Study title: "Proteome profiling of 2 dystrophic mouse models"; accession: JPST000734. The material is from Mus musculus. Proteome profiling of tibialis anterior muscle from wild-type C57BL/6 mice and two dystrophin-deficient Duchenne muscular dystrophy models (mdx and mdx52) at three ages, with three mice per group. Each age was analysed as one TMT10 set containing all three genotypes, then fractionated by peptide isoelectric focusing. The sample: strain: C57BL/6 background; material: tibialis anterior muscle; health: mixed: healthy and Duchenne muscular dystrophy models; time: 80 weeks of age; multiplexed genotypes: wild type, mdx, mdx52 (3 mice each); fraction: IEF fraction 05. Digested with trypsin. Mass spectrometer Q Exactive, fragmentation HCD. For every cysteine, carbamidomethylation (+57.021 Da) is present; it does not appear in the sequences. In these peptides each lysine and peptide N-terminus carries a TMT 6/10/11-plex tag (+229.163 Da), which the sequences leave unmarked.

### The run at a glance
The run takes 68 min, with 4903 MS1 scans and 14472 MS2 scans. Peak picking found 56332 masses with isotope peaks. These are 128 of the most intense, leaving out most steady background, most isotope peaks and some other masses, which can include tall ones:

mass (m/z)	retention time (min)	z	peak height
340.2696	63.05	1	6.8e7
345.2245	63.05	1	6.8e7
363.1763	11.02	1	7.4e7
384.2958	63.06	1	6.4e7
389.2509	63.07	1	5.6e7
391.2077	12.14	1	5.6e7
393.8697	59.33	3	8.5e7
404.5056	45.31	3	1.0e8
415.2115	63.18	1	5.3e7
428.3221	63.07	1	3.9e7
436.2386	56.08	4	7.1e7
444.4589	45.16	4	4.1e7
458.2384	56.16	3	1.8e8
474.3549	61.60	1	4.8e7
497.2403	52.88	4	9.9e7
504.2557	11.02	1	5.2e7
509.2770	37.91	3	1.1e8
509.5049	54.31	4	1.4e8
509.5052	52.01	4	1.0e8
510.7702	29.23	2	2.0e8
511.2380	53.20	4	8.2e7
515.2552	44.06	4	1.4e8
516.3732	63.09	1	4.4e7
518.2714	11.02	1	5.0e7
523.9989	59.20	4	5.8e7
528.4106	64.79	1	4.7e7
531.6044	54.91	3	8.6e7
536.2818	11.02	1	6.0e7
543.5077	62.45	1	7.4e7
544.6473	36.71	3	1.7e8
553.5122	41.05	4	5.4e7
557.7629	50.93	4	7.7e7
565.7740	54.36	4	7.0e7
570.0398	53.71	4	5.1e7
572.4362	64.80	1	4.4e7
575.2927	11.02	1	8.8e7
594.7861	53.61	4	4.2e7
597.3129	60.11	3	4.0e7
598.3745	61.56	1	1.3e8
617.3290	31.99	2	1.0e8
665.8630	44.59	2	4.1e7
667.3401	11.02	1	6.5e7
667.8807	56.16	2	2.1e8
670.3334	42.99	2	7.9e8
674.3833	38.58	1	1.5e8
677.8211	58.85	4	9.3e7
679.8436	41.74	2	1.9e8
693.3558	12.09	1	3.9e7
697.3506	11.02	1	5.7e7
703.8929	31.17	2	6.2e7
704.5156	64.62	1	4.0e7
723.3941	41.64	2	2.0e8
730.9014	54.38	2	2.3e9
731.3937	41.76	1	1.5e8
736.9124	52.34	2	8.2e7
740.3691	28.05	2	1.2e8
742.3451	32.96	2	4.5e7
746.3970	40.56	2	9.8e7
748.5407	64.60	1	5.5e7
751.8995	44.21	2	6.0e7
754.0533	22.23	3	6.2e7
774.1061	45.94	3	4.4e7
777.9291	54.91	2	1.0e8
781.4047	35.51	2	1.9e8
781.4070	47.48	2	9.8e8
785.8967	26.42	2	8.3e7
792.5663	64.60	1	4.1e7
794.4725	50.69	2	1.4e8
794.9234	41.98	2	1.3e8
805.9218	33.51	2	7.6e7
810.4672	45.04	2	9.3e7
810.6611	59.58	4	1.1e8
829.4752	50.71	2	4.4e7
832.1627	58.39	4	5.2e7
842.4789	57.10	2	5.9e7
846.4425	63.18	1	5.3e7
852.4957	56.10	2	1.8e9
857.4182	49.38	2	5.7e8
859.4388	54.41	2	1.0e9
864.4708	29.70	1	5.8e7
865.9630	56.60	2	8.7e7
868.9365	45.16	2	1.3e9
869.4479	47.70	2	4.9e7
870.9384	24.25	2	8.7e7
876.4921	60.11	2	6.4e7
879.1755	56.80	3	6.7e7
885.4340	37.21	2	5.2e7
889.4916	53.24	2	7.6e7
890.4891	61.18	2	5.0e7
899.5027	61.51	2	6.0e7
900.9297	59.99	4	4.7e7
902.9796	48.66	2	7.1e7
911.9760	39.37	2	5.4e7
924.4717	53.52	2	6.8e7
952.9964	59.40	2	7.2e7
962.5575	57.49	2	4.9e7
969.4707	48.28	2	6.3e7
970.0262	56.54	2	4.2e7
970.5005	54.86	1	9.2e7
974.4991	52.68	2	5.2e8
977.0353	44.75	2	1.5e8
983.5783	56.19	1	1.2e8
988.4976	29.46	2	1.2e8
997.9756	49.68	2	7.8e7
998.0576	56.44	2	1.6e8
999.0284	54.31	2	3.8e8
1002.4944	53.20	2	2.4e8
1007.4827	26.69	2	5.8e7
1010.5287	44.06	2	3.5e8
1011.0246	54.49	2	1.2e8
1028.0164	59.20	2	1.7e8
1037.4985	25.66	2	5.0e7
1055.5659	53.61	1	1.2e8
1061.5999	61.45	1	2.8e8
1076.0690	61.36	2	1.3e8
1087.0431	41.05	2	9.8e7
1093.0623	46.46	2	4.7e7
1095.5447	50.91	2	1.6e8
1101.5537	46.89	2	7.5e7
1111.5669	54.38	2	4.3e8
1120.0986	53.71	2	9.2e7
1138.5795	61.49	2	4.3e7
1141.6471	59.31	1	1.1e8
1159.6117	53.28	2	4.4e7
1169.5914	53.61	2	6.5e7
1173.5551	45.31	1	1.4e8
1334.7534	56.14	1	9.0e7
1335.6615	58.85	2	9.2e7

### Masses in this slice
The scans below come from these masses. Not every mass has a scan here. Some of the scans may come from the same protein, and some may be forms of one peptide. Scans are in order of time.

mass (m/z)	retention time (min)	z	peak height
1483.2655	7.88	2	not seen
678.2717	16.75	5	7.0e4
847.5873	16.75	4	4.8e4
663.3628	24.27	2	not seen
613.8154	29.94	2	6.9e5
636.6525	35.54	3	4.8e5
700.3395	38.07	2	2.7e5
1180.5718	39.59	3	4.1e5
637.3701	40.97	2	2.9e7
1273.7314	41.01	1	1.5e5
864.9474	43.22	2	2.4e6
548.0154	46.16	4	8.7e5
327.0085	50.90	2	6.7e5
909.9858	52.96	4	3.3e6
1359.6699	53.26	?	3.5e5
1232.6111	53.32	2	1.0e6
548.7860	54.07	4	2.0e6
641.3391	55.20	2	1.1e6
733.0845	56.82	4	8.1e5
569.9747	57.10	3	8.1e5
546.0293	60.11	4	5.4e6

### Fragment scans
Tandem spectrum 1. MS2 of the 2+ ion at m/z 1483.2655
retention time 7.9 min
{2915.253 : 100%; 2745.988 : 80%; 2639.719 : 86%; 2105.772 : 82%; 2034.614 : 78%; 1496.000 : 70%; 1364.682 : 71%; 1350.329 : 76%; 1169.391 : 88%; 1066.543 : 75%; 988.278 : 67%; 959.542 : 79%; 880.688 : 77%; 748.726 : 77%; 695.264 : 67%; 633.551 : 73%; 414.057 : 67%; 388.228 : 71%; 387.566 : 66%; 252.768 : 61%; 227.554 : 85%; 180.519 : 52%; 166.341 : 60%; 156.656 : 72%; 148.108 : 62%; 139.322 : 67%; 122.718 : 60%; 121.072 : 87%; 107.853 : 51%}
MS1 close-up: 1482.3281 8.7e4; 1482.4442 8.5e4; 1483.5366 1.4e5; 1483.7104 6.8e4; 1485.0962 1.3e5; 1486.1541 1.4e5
Shortlist: none found

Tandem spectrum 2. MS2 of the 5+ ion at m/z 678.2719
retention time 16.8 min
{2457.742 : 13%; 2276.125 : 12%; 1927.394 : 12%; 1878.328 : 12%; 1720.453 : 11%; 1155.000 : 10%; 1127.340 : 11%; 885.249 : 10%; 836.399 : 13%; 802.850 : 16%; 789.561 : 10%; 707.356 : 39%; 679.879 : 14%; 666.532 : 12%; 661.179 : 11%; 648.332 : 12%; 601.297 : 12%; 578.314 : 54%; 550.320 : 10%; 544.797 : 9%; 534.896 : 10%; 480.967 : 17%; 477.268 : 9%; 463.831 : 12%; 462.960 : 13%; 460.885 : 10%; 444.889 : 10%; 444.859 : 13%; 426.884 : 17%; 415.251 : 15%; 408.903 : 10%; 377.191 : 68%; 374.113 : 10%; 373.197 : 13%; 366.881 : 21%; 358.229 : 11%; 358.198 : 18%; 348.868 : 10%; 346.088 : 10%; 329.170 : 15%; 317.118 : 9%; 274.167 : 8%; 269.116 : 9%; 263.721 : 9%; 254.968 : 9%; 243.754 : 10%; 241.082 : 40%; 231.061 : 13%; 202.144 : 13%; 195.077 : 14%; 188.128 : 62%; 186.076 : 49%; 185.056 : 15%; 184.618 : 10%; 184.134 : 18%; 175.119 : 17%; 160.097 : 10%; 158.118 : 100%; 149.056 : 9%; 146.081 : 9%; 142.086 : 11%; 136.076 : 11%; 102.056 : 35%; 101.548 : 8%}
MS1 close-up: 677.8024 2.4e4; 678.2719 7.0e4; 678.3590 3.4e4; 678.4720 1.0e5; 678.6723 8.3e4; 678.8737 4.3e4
Shortlist: {"QGYEEEEDDDDDDGDDDSTEHVHQAHR": "good"}
Source protein: Histidine rich calcium binding protein (Hrc, G5E8J6)
Peak annotations: 102.056 (imm E) | 136.076 (imm Y) | 175.119 (y1) | 358.229 (b1) | 415.251 (b2) | 550.320 (a3) | 578.314 (b3) | 601.297 (y10²⁺) | 648.332 (y5) | 707.356 (b4) | 836.399 (b5)

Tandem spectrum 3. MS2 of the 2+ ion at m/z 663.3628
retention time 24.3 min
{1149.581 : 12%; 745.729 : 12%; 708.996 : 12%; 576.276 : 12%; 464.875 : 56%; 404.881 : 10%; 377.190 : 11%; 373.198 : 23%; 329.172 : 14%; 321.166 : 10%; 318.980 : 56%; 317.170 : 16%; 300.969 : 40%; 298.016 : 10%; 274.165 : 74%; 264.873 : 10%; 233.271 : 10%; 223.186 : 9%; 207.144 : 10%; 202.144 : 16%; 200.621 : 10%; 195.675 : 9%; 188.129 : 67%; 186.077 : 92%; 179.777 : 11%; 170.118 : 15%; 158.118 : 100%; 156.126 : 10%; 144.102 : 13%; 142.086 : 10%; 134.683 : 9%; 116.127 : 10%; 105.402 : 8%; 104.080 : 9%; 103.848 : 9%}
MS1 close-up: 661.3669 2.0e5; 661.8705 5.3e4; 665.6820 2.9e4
Shortlist: unassigned

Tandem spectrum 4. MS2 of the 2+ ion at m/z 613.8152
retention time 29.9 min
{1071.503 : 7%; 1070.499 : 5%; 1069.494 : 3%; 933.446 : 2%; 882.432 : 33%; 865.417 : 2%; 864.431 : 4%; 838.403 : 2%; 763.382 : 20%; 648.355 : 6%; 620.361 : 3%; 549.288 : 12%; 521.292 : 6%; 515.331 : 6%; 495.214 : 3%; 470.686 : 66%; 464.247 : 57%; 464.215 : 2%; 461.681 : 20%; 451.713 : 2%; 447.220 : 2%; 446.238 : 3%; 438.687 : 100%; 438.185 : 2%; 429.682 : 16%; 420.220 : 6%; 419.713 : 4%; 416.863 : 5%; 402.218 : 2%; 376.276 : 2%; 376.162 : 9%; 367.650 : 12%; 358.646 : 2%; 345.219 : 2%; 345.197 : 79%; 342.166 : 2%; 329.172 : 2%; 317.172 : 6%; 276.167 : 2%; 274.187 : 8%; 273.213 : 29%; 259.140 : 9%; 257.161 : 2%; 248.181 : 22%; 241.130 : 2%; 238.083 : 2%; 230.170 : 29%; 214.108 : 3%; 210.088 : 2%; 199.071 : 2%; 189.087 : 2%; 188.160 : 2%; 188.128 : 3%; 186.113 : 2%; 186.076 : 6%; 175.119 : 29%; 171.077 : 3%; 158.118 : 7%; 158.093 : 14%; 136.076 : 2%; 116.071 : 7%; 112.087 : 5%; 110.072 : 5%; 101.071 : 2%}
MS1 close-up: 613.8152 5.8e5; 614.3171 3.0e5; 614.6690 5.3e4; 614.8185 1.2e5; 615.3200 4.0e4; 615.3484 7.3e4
Shortlist: {"N[Deamidated]GFVDTSTR": "firm"}
Source protein: Leucine-rich repeat-containing protein 2 (Lrrc2, Q8VDB8)
Peak annotations: 112.087 (imm R-NH3) | 158.093 (y1-NH3) | 175.119 (y1) | 230.170 (whole tag) | 259.140 (y2-NH3) | 276.167 (y2) | 345.197 (b1) | 402.218 (b2) | 446.238 (y4-H2O) | 447.220 (y4-NH3) | 464.247 (y4) | 521.292 (a3) | 549.288 (b3) | 620.361 (a4) | 648.355 (b4) | 763.382 (b5) | 864.431 (b6) | 882.432 (y8) | 933.446 (b7-H2O)

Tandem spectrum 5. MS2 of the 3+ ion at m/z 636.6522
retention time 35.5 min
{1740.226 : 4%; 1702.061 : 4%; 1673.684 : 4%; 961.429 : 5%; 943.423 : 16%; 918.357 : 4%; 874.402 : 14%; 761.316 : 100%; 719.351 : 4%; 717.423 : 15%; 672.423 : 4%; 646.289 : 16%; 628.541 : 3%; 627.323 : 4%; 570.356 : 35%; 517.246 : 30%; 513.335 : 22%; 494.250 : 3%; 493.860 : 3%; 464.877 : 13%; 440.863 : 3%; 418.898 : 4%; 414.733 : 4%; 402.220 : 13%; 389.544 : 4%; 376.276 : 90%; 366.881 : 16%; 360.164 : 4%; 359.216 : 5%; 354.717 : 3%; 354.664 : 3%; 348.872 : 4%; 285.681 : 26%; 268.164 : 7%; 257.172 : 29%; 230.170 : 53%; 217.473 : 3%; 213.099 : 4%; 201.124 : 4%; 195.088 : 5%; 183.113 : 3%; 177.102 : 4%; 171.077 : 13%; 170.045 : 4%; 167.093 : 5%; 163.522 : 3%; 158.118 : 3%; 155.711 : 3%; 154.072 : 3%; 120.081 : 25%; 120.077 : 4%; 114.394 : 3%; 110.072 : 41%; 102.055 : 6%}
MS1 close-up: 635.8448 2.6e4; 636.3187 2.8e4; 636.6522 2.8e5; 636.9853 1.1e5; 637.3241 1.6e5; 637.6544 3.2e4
Shortlist: {"GDDEDISTEFGHK": "firm"}
Source protein: Histidine rich calcium binding protein (Hrc, G5E8J6)
Peak annotations: 102.055 (imm E) | 110.072 (imm H) | 120.081 (imm F) | 167.093 (int GH-CO) | 183.113 (int IS-H2O) | 195.088 (int GH) | 201.124 (int IS) | 230.170 (whole tag) | 257.172 (y2²⁺) | 285.681 (y3²⁺) | 359.216 (y4²⁺) | 376.276 (y1) | 402.220 (b2) | 414.733 (y5-H2O²⁺) | 513.335 (y2) | 517.246 (b3) | 570.356 (y3) | 646.289 (b4) | 717.423 (y4) | 761.316 (b5) | 874.402 (b6) | 943.423 (b7-H2O) | 961.429 (b7)

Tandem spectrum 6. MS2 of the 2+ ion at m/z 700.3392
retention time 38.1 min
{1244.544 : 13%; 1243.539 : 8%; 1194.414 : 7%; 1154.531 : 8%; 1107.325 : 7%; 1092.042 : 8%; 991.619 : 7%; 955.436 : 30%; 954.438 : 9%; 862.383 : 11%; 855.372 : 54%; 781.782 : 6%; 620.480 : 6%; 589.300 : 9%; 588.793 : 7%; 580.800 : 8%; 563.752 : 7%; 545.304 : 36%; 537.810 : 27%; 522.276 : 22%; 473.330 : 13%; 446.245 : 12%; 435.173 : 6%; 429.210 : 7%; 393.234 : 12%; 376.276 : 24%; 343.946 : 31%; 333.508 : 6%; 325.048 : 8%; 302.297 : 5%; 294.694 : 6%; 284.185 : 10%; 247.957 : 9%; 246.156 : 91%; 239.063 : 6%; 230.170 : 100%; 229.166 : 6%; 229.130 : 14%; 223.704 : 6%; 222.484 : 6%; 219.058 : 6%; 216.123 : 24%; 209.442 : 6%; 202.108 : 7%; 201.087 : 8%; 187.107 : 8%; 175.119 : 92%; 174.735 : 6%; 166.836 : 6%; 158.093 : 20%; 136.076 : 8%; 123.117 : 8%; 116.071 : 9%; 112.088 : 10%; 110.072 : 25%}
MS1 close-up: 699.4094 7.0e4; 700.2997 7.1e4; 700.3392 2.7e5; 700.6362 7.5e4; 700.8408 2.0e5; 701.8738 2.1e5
Shortlist: {"YEW[Dioxidation]DVAEAR": "good"}
Source protein: Elongation factor 2 (Eef2, P58252)
Peak annotations: 112.088 (imm R-NH3) | 136.076 (imm Y) | 158.093 (y1-NH3) | 175.119 (y1) | 201.087 (int AE) | 229.130 (y2-NH3) | 230.170 (whole tag) | 246.156 (y2) | 393.234 (b1) | 429.210 (y4-NH3) | 522.276 (b2) | 545.304 (y5) | 855.372 (b4) | 954.438 (b5) | 1154.531 (b7)

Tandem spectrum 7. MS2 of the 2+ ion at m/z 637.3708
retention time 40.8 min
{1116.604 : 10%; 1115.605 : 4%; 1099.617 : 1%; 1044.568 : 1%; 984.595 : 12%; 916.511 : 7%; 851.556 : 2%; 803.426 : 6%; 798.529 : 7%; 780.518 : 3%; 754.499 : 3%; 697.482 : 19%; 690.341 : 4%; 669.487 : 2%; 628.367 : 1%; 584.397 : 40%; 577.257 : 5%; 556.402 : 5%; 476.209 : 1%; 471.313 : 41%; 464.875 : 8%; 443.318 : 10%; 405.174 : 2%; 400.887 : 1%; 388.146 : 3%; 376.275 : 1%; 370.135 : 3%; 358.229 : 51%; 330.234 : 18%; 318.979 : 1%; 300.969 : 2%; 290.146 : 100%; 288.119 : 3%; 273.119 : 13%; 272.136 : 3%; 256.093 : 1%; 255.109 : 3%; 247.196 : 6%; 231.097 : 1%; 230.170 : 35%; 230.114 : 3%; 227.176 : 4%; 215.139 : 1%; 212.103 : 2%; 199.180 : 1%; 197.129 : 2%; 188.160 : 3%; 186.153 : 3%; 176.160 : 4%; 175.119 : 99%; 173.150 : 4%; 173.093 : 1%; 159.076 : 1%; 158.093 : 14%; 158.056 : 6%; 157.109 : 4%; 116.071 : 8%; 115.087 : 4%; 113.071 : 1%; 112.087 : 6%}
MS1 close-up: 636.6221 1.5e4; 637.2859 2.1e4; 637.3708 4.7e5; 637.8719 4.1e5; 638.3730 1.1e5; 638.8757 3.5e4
Shortlist: {"QLLLTADDR": "firm"}
Source protein: Fructose-bisphosphate aldolase A (Aldoa, P05064)
Peak annotations: 112.087 (imm R-NH3) | 157.109 (y1-H2O) | 158.093 (y1-NH3) | 173.093 (int TA) | 175.119 (y1) | 197.129 (int LT-H2O) | 199.180 (int LL-CO) | 215.139 (int LT) | 227.176 (int LL) | 230.170 (whole tag) | 272.136 (y2-H2O) | 273.119 (y2-NH3) | 288.119 (int TAD) | 290.146 (y2) | 330.234 (a1) | 358.229 (b1) | 388.146 (y3-NH3) | 405.174 (y3) | 443.318 (a2) | 471.313 (b2) | 476.209 (y4) | 556.402 (a3) | 577.257 (y5) | 584.397 (b3) | 628.367 (p-H2O²⁺) | 669.487 (a4) | 690.341 (y6) | 697.482 (b4) | 780.518 (b5-H2O) | 798.529 (b5) | 803.426 (y7) | 851.556 (b6-H2O) | 916.511 (y8) | 984.595 (b7) | 1099.617 (b8)

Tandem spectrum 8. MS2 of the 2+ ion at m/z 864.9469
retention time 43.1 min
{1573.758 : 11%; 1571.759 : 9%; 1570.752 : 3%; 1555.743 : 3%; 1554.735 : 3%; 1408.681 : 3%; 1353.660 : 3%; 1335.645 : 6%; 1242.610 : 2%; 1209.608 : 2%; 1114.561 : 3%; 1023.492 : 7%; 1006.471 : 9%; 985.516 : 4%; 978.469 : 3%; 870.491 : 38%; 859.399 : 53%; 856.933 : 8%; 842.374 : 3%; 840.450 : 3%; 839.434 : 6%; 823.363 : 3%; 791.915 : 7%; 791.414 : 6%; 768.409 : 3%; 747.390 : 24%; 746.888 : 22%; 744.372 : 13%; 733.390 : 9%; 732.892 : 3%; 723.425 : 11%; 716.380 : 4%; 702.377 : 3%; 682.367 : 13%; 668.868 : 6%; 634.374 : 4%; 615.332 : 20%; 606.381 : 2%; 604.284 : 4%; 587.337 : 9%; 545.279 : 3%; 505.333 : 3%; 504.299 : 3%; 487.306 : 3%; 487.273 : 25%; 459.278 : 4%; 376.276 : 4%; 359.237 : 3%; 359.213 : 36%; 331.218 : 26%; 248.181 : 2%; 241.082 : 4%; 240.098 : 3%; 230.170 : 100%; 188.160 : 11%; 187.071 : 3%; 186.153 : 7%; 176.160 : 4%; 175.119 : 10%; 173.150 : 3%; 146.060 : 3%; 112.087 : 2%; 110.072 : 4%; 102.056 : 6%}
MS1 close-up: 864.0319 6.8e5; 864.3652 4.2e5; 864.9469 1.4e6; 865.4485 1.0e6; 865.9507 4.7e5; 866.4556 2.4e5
Shortlist: {"EQQEDFKEAF": "firm"}
Source protein: Myosin light chain 1/3, skeletal muscle isoform (Myl1, P05977)
Peak annotations: 102.056 (imm E) | 230.170 (whole tag) | 331.218 (a1) | 359.213 (b1) | 459.278 (a2) | 487.273 (b2) | 487.306 (int KE) | 505.333 (int FK) | 587.337 (a3) | 615.332 (b3) | 634.374 (int FKE) | 682.367 (b7²⁺) | 716.380 (a4) | 723.425 (y4) | 744.372 (b4) | 746.888 (b8²⁺) | 747.390 (b8²⁺ M+1) | 842.374 (b5-NH3) | 859.399 (b5) | 870.491 (y5) | 978.469 (a6) | 985.516 (y6) | 1006.471 (b6) | 1114.561 (y7) | 1242.610 (y8) | 1353.660 (y9-NH3)

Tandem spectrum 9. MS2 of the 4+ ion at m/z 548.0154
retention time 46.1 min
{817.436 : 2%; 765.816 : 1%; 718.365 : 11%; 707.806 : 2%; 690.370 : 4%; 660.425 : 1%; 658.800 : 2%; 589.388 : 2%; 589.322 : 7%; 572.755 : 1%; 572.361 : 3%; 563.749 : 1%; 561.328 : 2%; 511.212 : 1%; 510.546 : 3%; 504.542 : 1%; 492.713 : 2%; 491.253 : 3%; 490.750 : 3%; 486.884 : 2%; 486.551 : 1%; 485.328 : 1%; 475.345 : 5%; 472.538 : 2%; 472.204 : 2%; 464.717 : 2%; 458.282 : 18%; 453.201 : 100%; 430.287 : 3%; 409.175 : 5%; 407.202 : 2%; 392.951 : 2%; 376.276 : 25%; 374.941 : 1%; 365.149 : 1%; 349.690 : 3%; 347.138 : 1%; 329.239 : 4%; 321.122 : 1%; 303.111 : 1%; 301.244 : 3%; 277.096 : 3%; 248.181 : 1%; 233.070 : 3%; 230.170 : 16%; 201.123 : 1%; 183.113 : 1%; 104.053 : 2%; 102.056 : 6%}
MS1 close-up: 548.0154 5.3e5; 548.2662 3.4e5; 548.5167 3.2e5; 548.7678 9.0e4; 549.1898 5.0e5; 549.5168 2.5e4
Shortlist: {"VEMEVEVSEDDANVK with a calcium ion in place of two protons (+37.947 Da); the site is not settled": "good"}
Source protein: Myosin-binding protein C, slow-type (Mybpc1, A0A571BEN1)
Peak annotations: 102.056 (imm E) | 104.053 (imm M) | 230.170 (whole tag) | 301.244 (a1) | 329.239 (b1) | 376.276 (y1) | 407.202 (y5²⁺) | 430.287 (a2) | 458.282 (b2) | 464.717 (y6²⁺) | 475.345 (y2) | 561.328 (a3) | 563.749 (y8-H2O²⁺) | 572.361 (y3-NH3) | 572.755 (y8²⁺) | 589.322 (b3) | 589.388 (y3) | 660.425 (y4) | 690.370 (a4) | 718.365 (b4) | 817.436 (b5)

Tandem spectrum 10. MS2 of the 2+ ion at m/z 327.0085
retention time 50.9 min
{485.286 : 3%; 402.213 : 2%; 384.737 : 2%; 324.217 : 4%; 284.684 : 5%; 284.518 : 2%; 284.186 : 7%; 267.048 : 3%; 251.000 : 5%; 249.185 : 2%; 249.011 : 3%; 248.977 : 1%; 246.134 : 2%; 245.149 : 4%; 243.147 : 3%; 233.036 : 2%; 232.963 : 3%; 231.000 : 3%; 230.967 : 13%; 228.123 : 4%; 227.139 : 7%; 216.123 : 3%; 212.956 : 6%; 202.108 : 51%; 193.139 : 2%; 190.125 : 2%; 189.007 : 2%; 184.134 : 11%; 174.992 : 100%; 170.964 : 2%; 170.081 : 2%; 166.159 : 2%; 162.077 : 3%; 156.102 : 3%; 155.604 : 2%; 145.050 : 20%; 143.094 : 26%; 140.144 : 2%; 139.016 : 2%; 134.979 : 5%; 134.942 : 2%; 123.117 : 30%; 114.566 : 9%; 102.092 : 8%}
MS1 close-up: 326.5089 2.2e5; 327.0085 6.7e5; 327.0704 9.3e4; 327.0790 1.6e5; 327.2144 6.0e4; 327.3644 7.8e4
Shortlist: unknown

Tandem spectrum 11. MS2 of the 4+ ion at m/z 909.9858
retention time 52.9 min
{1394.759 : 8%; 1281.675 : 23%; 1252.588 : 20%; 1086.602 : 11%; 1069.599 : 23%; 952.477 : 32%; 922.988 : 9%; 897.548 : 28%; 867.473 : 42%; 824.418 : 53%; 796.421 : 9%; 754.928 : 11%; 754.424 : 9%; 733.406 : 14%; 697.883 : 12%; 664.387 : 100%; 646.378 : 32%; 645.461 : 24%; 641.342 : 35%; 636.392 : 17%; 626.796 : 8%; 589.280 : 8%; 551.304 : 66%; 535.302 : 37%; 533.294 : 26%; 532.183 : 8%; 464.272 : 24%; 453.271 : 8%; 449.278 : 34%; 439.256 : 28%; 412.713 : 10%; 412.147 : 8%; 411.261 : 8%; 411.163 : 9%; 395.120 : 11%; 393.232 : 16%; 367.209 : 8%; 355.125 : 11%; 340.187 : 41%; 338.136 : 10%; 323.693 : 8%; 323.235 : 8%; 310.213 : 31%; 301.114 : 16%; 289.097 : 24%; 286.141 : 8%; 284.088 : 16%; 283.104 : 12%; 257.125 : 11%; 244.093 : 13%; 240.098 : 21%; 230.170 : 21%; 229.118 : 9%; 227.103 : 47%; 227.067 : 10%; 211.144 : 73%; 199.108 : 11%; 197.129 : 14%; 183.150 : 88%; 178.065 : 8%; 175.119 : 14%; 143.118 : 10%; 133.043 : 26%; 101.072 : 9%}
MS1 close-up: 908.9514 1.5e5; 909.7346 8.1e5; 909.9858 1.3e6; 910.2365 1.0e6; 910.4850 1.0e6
Shortlist: {"YASICQQN[Deamidated]GIVPIVEPEILPDGDHDLKR picked at isotope +1": "good"}
Source protein: Fructose-bisphosphate aldolase A (Aldoa, P05064) (or a close relative)
Peak annotations: 101.072 (imm Q) | 133.043 (imm C(cam)) | 175.119 (y1) | 183.150 (int PI-CO) | 197.129 (int VP) | 199.108 (int EP-CO) | 211.144 (int PI) | 227.103 (int EP) | 229.118 (int VE) | 230.170 (whole tag) | 244.093 (int QN[Deamidated]) | 257.125 (int QQ) | 286.141 (int N[Deamidated]GI) | 289.097 (int CQ) | 301.114 (int QN[Deamidated]G) | 310.213 (int IVP) | 323.235 (y3²⁺) | 340.187 (int PEI) | 393.232 (b1) | 439.256 (int PIVE) | 449.278 (y5²⁺) | 453.271 (int PEIL) | 464.272 (b2) | 532.183 (int CQQN[Deamidated]) | 533.294 (b3-H2O) | 535.302 (y7²⁺) | 551.304 (b3) | 636.392 (a4) | 641.342 (y9²⁺) | 645.461 (y3) | 646.378 (b4-H2O) | 664.387 (b4) | 697.883 (y10²⁺) | 754.424 (y11²⁺) | 754.928 (y11²⁺ M+1) | 796.421 (a5) | 824.418 (b5) | 867.473 (y13²⁺) | 897.548 (y5) | 922.988 (y14-H2O²⁺) | 952.477 (b6) | 1069.599 (y7) | 1086.602 (y17²⁺) | 1252.588 (b9) | 1281.675 (y9) | 1394.759 (y10)

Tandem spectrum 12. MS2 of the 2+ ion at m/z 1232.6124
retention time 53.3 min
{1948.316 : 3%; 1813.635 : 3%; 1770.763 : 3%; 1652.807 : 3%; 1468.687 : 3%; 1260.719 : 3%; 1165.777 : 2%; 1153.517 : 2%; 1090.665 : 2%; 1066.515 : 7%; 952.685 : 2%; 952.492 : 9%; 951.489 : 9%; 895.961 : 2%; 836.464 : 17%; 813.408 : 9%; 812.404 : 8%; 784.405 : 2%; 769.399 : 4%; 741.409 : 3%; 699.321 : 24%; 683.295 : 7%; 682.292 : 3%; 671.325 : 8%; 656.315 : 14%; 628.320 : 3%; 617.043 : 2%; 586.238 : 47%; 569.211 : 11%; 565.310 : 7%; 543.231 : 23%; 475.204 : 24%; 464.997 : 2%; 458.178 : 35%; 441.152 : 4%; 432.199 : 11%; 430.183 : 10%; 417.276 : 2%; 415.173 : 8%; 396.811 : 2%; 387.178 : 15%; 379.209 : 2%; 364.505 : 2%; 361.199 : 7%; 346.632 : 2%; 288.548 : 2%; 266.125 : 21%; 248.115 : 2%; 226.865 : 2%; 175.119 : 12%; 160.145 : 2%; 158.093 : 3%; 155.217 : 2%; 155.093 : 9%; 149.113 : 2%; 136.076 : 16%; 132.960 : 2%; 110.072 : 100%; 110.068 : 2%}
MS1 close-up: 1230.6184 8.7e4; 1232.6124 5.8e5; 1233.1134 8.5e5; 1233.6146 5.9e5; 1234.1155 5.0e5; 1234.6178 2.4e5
Shortlist: no reliable match

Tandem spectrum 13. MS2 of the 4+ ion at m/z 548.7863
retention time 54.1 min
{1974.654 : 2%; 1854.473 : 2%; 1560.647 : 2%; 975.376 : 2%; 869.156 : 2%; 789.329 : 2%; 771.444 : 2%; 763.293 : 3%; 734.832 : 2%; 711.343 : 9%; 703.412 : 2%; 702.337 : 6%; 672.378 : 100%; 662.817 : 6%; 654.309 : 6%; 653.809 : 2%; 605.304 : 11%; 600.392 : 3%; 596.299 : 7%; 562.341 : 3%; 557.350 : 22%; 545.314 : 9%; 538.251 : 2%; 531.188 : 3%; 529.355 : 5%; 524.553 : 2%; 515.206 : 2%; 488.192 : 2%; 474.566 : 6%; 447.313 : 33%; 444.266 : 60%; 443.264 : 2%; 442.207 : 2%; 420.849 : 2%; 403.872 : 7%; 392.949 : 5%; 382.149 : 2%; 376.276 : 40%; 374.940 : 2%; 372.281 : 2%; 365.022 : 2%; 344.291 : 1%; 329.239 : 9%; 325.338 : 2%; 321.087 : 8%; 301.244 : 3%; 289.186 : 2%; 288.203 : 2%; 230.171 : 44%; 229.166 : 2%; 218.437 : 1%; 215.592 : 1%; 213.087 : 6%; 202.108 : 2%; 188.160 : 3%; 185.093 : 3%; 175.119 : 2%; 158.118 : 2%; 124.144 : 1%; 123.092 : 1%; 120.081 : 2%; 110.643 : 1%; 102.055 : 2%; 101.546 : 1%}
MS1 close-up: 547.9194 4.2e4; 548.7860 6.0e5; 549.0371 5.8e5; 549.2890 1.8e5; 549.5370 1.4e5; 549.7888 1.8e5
Shortlist: {"VDIDVPDVNIEGPDAK + a calcium ion in place of two protons (+37.947 Da) (site open)": "good"}
Source protein: AHNAK nucleoprotein (Ahnak, E9Q616)
Peak annotations: 185.093 (int PD-CO) | 213.087 (int PD) | 230.171 (whole tag) | 301.244 (a1) | 329.239 (b1) | 376.276 (y1) | 442.207 (y6²⁺) | 444.266 (b2) | 447.313 (y2) | 529.355 (a3) | 545.314 (y3-NH3) | 557.350 (b3) | 562.341 (y3) | 596.299 (y9-H2O²⁺) | 605.304 (y9²⁺) | 653.809 (y10-H2O²⁺) | 654.309 (y10-NH3²⁺) | 662.817 (y10²⁺) | 672.378 (b4) | 702.337 (y11-H2O²⁺) | 711.343 (y11²⁺) | 771.444 (b5)

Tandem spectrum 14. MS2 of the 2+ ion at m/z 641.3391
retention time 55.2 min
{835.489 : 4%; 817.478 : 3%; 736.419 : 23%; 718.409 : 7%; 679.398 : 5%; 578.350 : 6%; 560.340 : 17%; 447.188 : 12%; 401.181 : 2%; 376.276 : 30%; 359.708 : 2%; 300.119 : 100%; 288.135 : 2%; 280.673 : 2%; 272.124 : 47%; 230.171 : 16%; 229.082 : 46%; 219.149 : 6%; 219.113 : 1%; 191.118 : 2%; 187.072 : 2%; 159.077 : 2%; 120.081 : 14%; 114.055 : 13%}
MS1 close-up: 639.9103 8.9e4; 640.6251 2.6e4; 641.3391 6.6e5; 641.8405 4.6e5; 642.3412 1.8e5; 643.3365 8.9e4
Shortlist: no reliable match

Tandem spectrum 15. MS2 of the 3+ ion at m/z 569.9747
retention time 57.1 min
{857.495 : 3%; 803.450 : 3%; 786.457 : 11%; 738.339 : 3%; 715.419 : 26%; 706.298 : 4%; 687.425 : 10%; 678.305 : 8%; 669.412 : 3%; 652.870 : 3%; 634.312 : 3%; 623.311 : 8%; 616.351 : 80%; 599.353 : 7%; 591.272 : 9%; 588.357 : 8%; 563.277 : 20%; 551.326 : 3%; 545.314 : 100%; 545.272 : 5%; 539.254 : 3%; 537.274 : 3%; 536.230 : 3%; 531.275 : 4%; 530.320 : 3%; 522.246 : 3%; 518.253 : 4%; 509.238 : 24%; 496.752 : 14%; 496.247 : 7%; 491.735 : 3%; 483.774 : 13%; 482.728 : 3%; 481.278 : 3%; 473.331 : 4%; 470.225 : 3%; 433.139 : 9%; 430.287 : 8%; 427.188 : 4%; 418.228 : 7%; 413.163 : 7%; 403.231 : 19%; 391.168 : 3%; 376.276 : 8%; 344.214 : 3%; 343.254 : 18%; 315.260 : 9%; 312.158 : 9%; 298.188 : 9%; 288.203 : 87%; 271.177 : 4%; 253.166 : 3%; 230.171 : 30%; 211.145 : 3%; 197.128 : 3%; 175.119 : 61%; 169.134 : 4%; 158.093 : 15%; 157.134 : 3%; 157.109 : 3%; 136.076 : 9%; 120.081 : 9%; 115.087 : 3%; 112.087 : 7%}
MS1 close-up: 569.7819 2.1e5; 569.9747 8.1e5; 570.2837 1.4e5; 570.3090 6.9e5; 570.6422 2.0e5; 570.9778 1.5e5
Shortlist: {"ISDAVAALDPVDLR, carrying an aluminium ion in place of three protons (+23.958 Da) at an undetermined site": "good"}
Source protein: Myomesin 2 (Myom2, Q14BI5)
Peak annotations: 112.087 (imm R-NH3) | 157.109 (y1-H2O) | 158.093 (y1-NH3) | 169.134 (int PV-CO) | 175.119 (y1) | 197.128 (int PV) | 230.171 (whole tag) | 271.177 (y2-NH3) | 288.203 (y2) | 312.158 (y5²⁺) | 315.260 (a1) | 343.254 (b1) | 427.188 (y3) | 430.287 (b2) | 545.314 (b3) | 588.357 (a4) | 616.351 (b4) | 623.311 (y5) | 687.425 (a5) | 715.419 (b5) | 738.339 (y6) | 786.457 (b6) | 857.495 (b7)

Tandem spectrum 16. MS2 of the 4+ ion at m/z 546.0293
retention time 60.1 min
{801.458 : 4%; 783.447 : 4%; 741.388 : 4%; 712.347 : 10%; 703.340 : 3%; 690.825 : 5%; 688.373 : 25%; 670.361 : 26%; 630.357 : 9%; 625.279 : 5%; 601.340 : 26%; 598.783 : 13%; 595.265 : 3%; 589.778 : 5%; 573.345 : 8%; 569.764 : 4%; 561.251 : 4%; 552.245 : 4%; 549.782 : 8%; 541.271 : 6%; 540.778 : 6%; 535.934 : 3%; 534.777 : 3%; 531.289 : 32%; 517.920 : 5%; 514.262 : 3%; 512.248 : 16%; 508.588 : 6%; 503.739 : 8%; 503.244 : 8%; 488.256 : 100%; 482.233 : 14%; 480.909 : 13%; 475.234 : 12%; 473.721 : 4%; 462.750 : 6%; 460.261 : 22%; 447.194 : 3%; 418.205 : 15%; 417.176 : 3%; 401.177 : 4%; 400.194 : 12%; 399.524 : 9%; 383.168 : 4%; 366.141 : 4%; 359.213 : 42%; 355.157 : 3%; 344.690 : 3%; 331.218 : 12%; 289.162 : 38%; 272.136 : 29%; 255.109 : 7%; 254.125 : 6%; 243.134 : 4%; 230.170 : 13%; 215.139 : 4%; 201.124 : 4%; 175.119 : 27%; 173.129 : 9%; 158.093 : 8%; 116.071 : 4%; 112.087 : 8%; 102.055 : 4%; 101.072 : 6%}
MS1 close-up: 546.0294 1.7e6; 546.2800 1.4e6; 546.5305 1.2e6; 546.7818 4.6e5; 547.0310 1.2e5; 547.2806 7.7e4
Shortlist: unidentified

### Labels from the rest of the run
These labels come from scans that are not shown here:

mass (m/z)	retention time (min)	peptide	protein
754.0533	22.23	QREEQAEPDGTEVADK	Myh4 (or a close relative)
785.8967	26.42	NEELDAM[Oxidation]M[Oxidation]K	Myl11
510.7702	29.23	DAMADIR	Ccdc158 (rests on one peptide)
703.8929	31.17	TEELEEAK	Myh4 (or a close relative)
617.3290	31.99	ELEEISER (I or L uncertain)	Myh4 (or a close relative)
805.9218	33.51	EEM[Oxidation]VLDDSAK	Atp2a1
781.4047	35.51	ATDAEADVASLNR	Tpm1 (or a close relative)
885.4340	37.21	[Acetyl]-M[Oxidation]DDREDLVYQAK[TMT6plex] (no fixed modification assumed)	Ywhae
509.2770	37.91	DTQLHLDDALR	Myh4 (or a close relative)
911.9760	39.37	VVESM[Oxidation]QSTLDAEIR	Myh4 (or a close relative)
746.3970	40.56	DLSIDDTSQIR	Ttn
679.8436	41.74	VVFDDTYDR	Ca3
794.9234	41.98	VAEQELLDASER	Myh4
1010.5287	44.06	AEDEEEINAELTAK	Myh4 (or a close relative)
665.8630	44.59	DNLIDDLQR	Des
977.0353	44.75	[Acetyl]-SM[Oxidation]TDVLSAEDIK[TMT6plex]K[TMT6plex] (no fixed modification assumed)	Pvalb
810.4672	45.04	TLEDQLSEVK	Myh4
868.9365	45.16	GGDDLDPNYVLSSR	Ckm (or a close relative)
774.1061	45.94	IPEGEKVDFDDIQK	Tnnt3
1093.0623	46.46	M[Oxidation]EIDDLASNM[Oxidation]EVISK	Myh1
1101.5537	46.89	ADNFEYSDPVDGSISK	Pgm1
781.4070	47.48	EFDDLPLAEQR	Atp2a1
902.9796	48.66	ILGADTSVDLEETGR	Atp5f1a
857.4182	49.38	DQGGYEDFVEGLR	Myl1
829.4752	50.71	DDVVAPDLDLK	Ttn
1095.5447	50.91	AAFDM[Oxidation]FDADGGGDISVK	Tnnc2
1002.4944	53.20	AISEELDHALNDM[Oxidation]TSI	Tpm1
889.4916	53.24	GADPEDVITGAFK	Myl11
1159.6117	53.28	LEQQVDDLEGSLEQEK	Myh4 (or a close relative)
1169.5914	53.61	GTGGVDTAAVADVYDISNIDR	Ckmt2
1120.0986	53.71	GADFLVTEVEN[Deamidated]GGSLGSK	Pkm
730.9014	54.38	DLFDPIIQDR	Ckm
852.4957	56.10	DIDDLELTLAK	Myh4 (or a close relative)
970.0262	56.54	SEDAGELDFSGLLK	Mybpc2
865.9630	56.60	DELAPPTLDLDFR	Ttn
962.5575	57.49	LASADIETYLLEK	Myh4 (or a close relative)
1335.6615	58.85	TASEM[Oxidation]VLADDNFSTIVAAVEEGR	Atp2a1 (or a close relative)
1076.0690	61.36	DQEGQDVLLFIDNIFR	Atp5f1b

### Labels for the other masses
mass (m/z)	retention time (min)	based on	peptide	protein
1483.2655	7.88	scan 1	unlabelled	-
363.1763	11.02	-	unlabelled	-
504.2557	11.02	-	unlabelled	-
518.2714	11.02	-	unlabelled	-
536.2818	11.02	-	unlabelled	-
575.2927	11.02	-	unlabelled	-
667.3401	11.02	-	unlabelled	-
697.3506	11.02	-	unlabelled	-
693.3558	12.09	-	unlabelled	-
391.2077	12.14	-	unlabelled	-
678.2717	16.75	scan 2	QGYEEEEDDDDDDGDDDSTEHVHQAHR	Hrc
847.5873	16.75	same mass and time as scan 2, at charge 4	QGYEEEEDDDDDDGDDDSTEHVHQAHR	Hrc
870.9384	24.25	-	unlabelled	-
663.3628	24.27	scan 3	unlabelled	-
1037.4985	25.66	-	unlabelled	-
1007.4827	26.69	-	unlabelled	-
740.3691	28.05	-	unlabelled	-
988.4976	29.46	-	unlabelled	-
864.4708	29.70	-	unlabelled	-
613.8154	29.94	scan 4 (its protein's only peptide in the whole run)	N[Deamidated]GFVDTSTR	Lrrc2 (rests on one peptide)
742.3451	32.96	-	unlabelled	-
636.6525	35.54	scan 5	GDDEDISTEFGHK	Hrc
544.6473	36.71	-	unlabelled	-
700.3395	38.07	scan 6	YEW[Dioxidation]DVAEAR	Eef2
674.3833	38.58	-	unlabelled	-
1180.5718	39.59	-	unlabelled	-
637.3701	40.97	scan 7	QLLLTADDR	Aldoa
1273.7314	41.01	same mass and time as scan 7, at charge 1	QLLLTADDR	Aldoa
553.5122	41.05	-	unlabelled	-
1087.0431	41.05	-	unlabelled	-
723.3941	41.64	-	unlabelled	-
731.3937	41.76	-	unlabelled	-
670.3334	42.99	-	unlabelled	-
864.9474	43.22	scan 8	EQQEDFKEAF	Myl1
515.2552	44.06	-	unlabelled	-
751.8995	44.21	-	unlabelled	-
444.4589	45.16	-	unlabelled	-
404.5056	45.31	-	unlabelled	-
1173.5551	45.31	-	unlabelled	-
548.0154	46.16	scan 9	VEMEVEVSEDDANVK + a calcium ion in place of two protons (+37.947 Da) (site open)	Mybpc1
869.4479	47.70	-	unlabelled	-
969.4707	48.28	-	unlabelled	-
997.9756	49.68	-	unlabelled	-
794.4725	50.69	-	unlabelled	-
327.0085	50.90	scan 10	unlabelled	-
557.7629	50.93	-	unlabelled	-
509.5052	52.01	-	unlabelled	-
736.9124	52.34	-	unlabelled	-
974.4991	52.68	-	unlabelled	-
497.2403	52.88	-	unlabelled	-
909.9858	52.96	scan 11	YASICQQN[Deamidated]GIVPIVEPEILPDGDHDLKR picked at isotope +1	Aldoa (or a close relative)
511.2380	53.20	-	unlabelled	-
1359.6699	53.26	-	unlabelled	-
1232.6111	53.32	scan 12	unlabelled	-
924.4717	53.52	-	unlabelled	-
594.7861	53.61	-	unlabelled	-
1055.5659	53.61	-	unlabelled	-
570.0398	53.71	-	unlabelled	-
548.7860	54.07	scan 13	VDIDVPDVNIEGPDAK and a calcium ion in place of two protons (+37.947 Da), position not fixed by the fragments	Ahnak
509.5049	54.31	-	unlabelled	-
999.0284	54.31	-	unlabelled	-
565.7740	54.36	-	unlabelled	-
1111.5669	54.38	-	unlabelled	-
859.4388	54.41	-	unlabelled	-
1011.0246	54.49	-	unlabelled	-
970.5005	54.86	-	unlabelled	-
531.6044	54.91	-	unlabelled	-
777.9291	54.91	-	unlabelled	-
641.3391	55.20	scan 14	unlabelled	-
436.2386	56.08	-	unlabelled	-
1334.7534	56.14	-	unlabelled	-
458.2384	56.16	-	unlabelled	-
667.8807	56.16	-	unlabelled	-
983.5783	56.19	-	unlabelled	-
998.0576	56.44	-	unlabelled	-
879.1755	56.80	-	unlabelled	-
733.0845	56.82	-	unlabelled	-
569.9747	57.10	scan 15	ISDAVAALDPVDLR plus an aluminium ion in place of three protons (+23.958 Da), site not determined	Myom2
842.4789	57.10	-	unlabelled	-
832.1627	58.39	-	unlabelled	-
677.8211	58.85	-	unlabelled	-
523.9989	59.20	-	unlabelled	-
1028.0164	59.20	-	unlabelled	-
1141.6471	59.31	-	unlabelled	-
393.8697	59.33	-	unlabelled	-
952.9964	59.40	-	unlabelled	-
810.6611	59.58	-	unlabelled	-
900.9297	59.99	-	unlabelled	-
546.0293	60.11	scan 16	unlabelled	-
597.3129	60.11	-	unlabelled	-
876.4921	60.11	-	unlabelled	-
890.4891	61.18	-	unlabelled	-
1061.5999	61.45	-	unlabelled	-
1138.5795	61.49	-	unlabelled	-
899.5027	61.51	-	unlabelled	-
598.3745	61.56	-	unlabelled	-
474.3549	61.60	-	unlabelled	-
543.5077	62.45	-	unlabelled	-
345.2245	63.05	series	likely a PEG-type polymer or detergent, in a series with steps of C2H4O	-
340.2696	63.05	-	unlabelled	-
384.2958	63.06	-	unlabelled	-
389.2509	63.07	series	likely a PEG-type polymer or detergent, in a series with steps of C2H4O	-
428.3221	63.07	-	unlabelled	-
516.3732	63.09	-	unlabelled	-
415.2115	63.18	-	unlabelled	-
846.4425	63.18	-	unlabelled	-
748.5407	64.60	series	likely a PEG-type polymer or detergent, in a series with steps of C2H4O	-
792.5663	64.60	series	likely a PEG-type polymer or detergent, in a series with steps of C2H4O	-
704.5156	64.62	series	likely a PEG-type polymer or detergent, in a series with steps of C2H4O	-
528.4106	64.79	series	likely a PEG-type polymer or detergent, in a series with steps of C2H4O	-
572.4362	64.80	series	likely a PEG-type polymer or detergent, in a series with steps of C2H4O	-

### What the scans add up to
- Scans 2 and 5: 2 peptides of Histidine rich calcium binding protein (Hrc, G5E8J6). These scans cover residues 337-363 and 468-480 of its 738 residues.
- Scans 7 and 11: 2 peptides of Fructose-bisphosphate aldolase A (Aldoa, P05064). These scans cover residues 61-69 and 174-201 of its 364 residues. 1 of the peptides could also come from a close relative.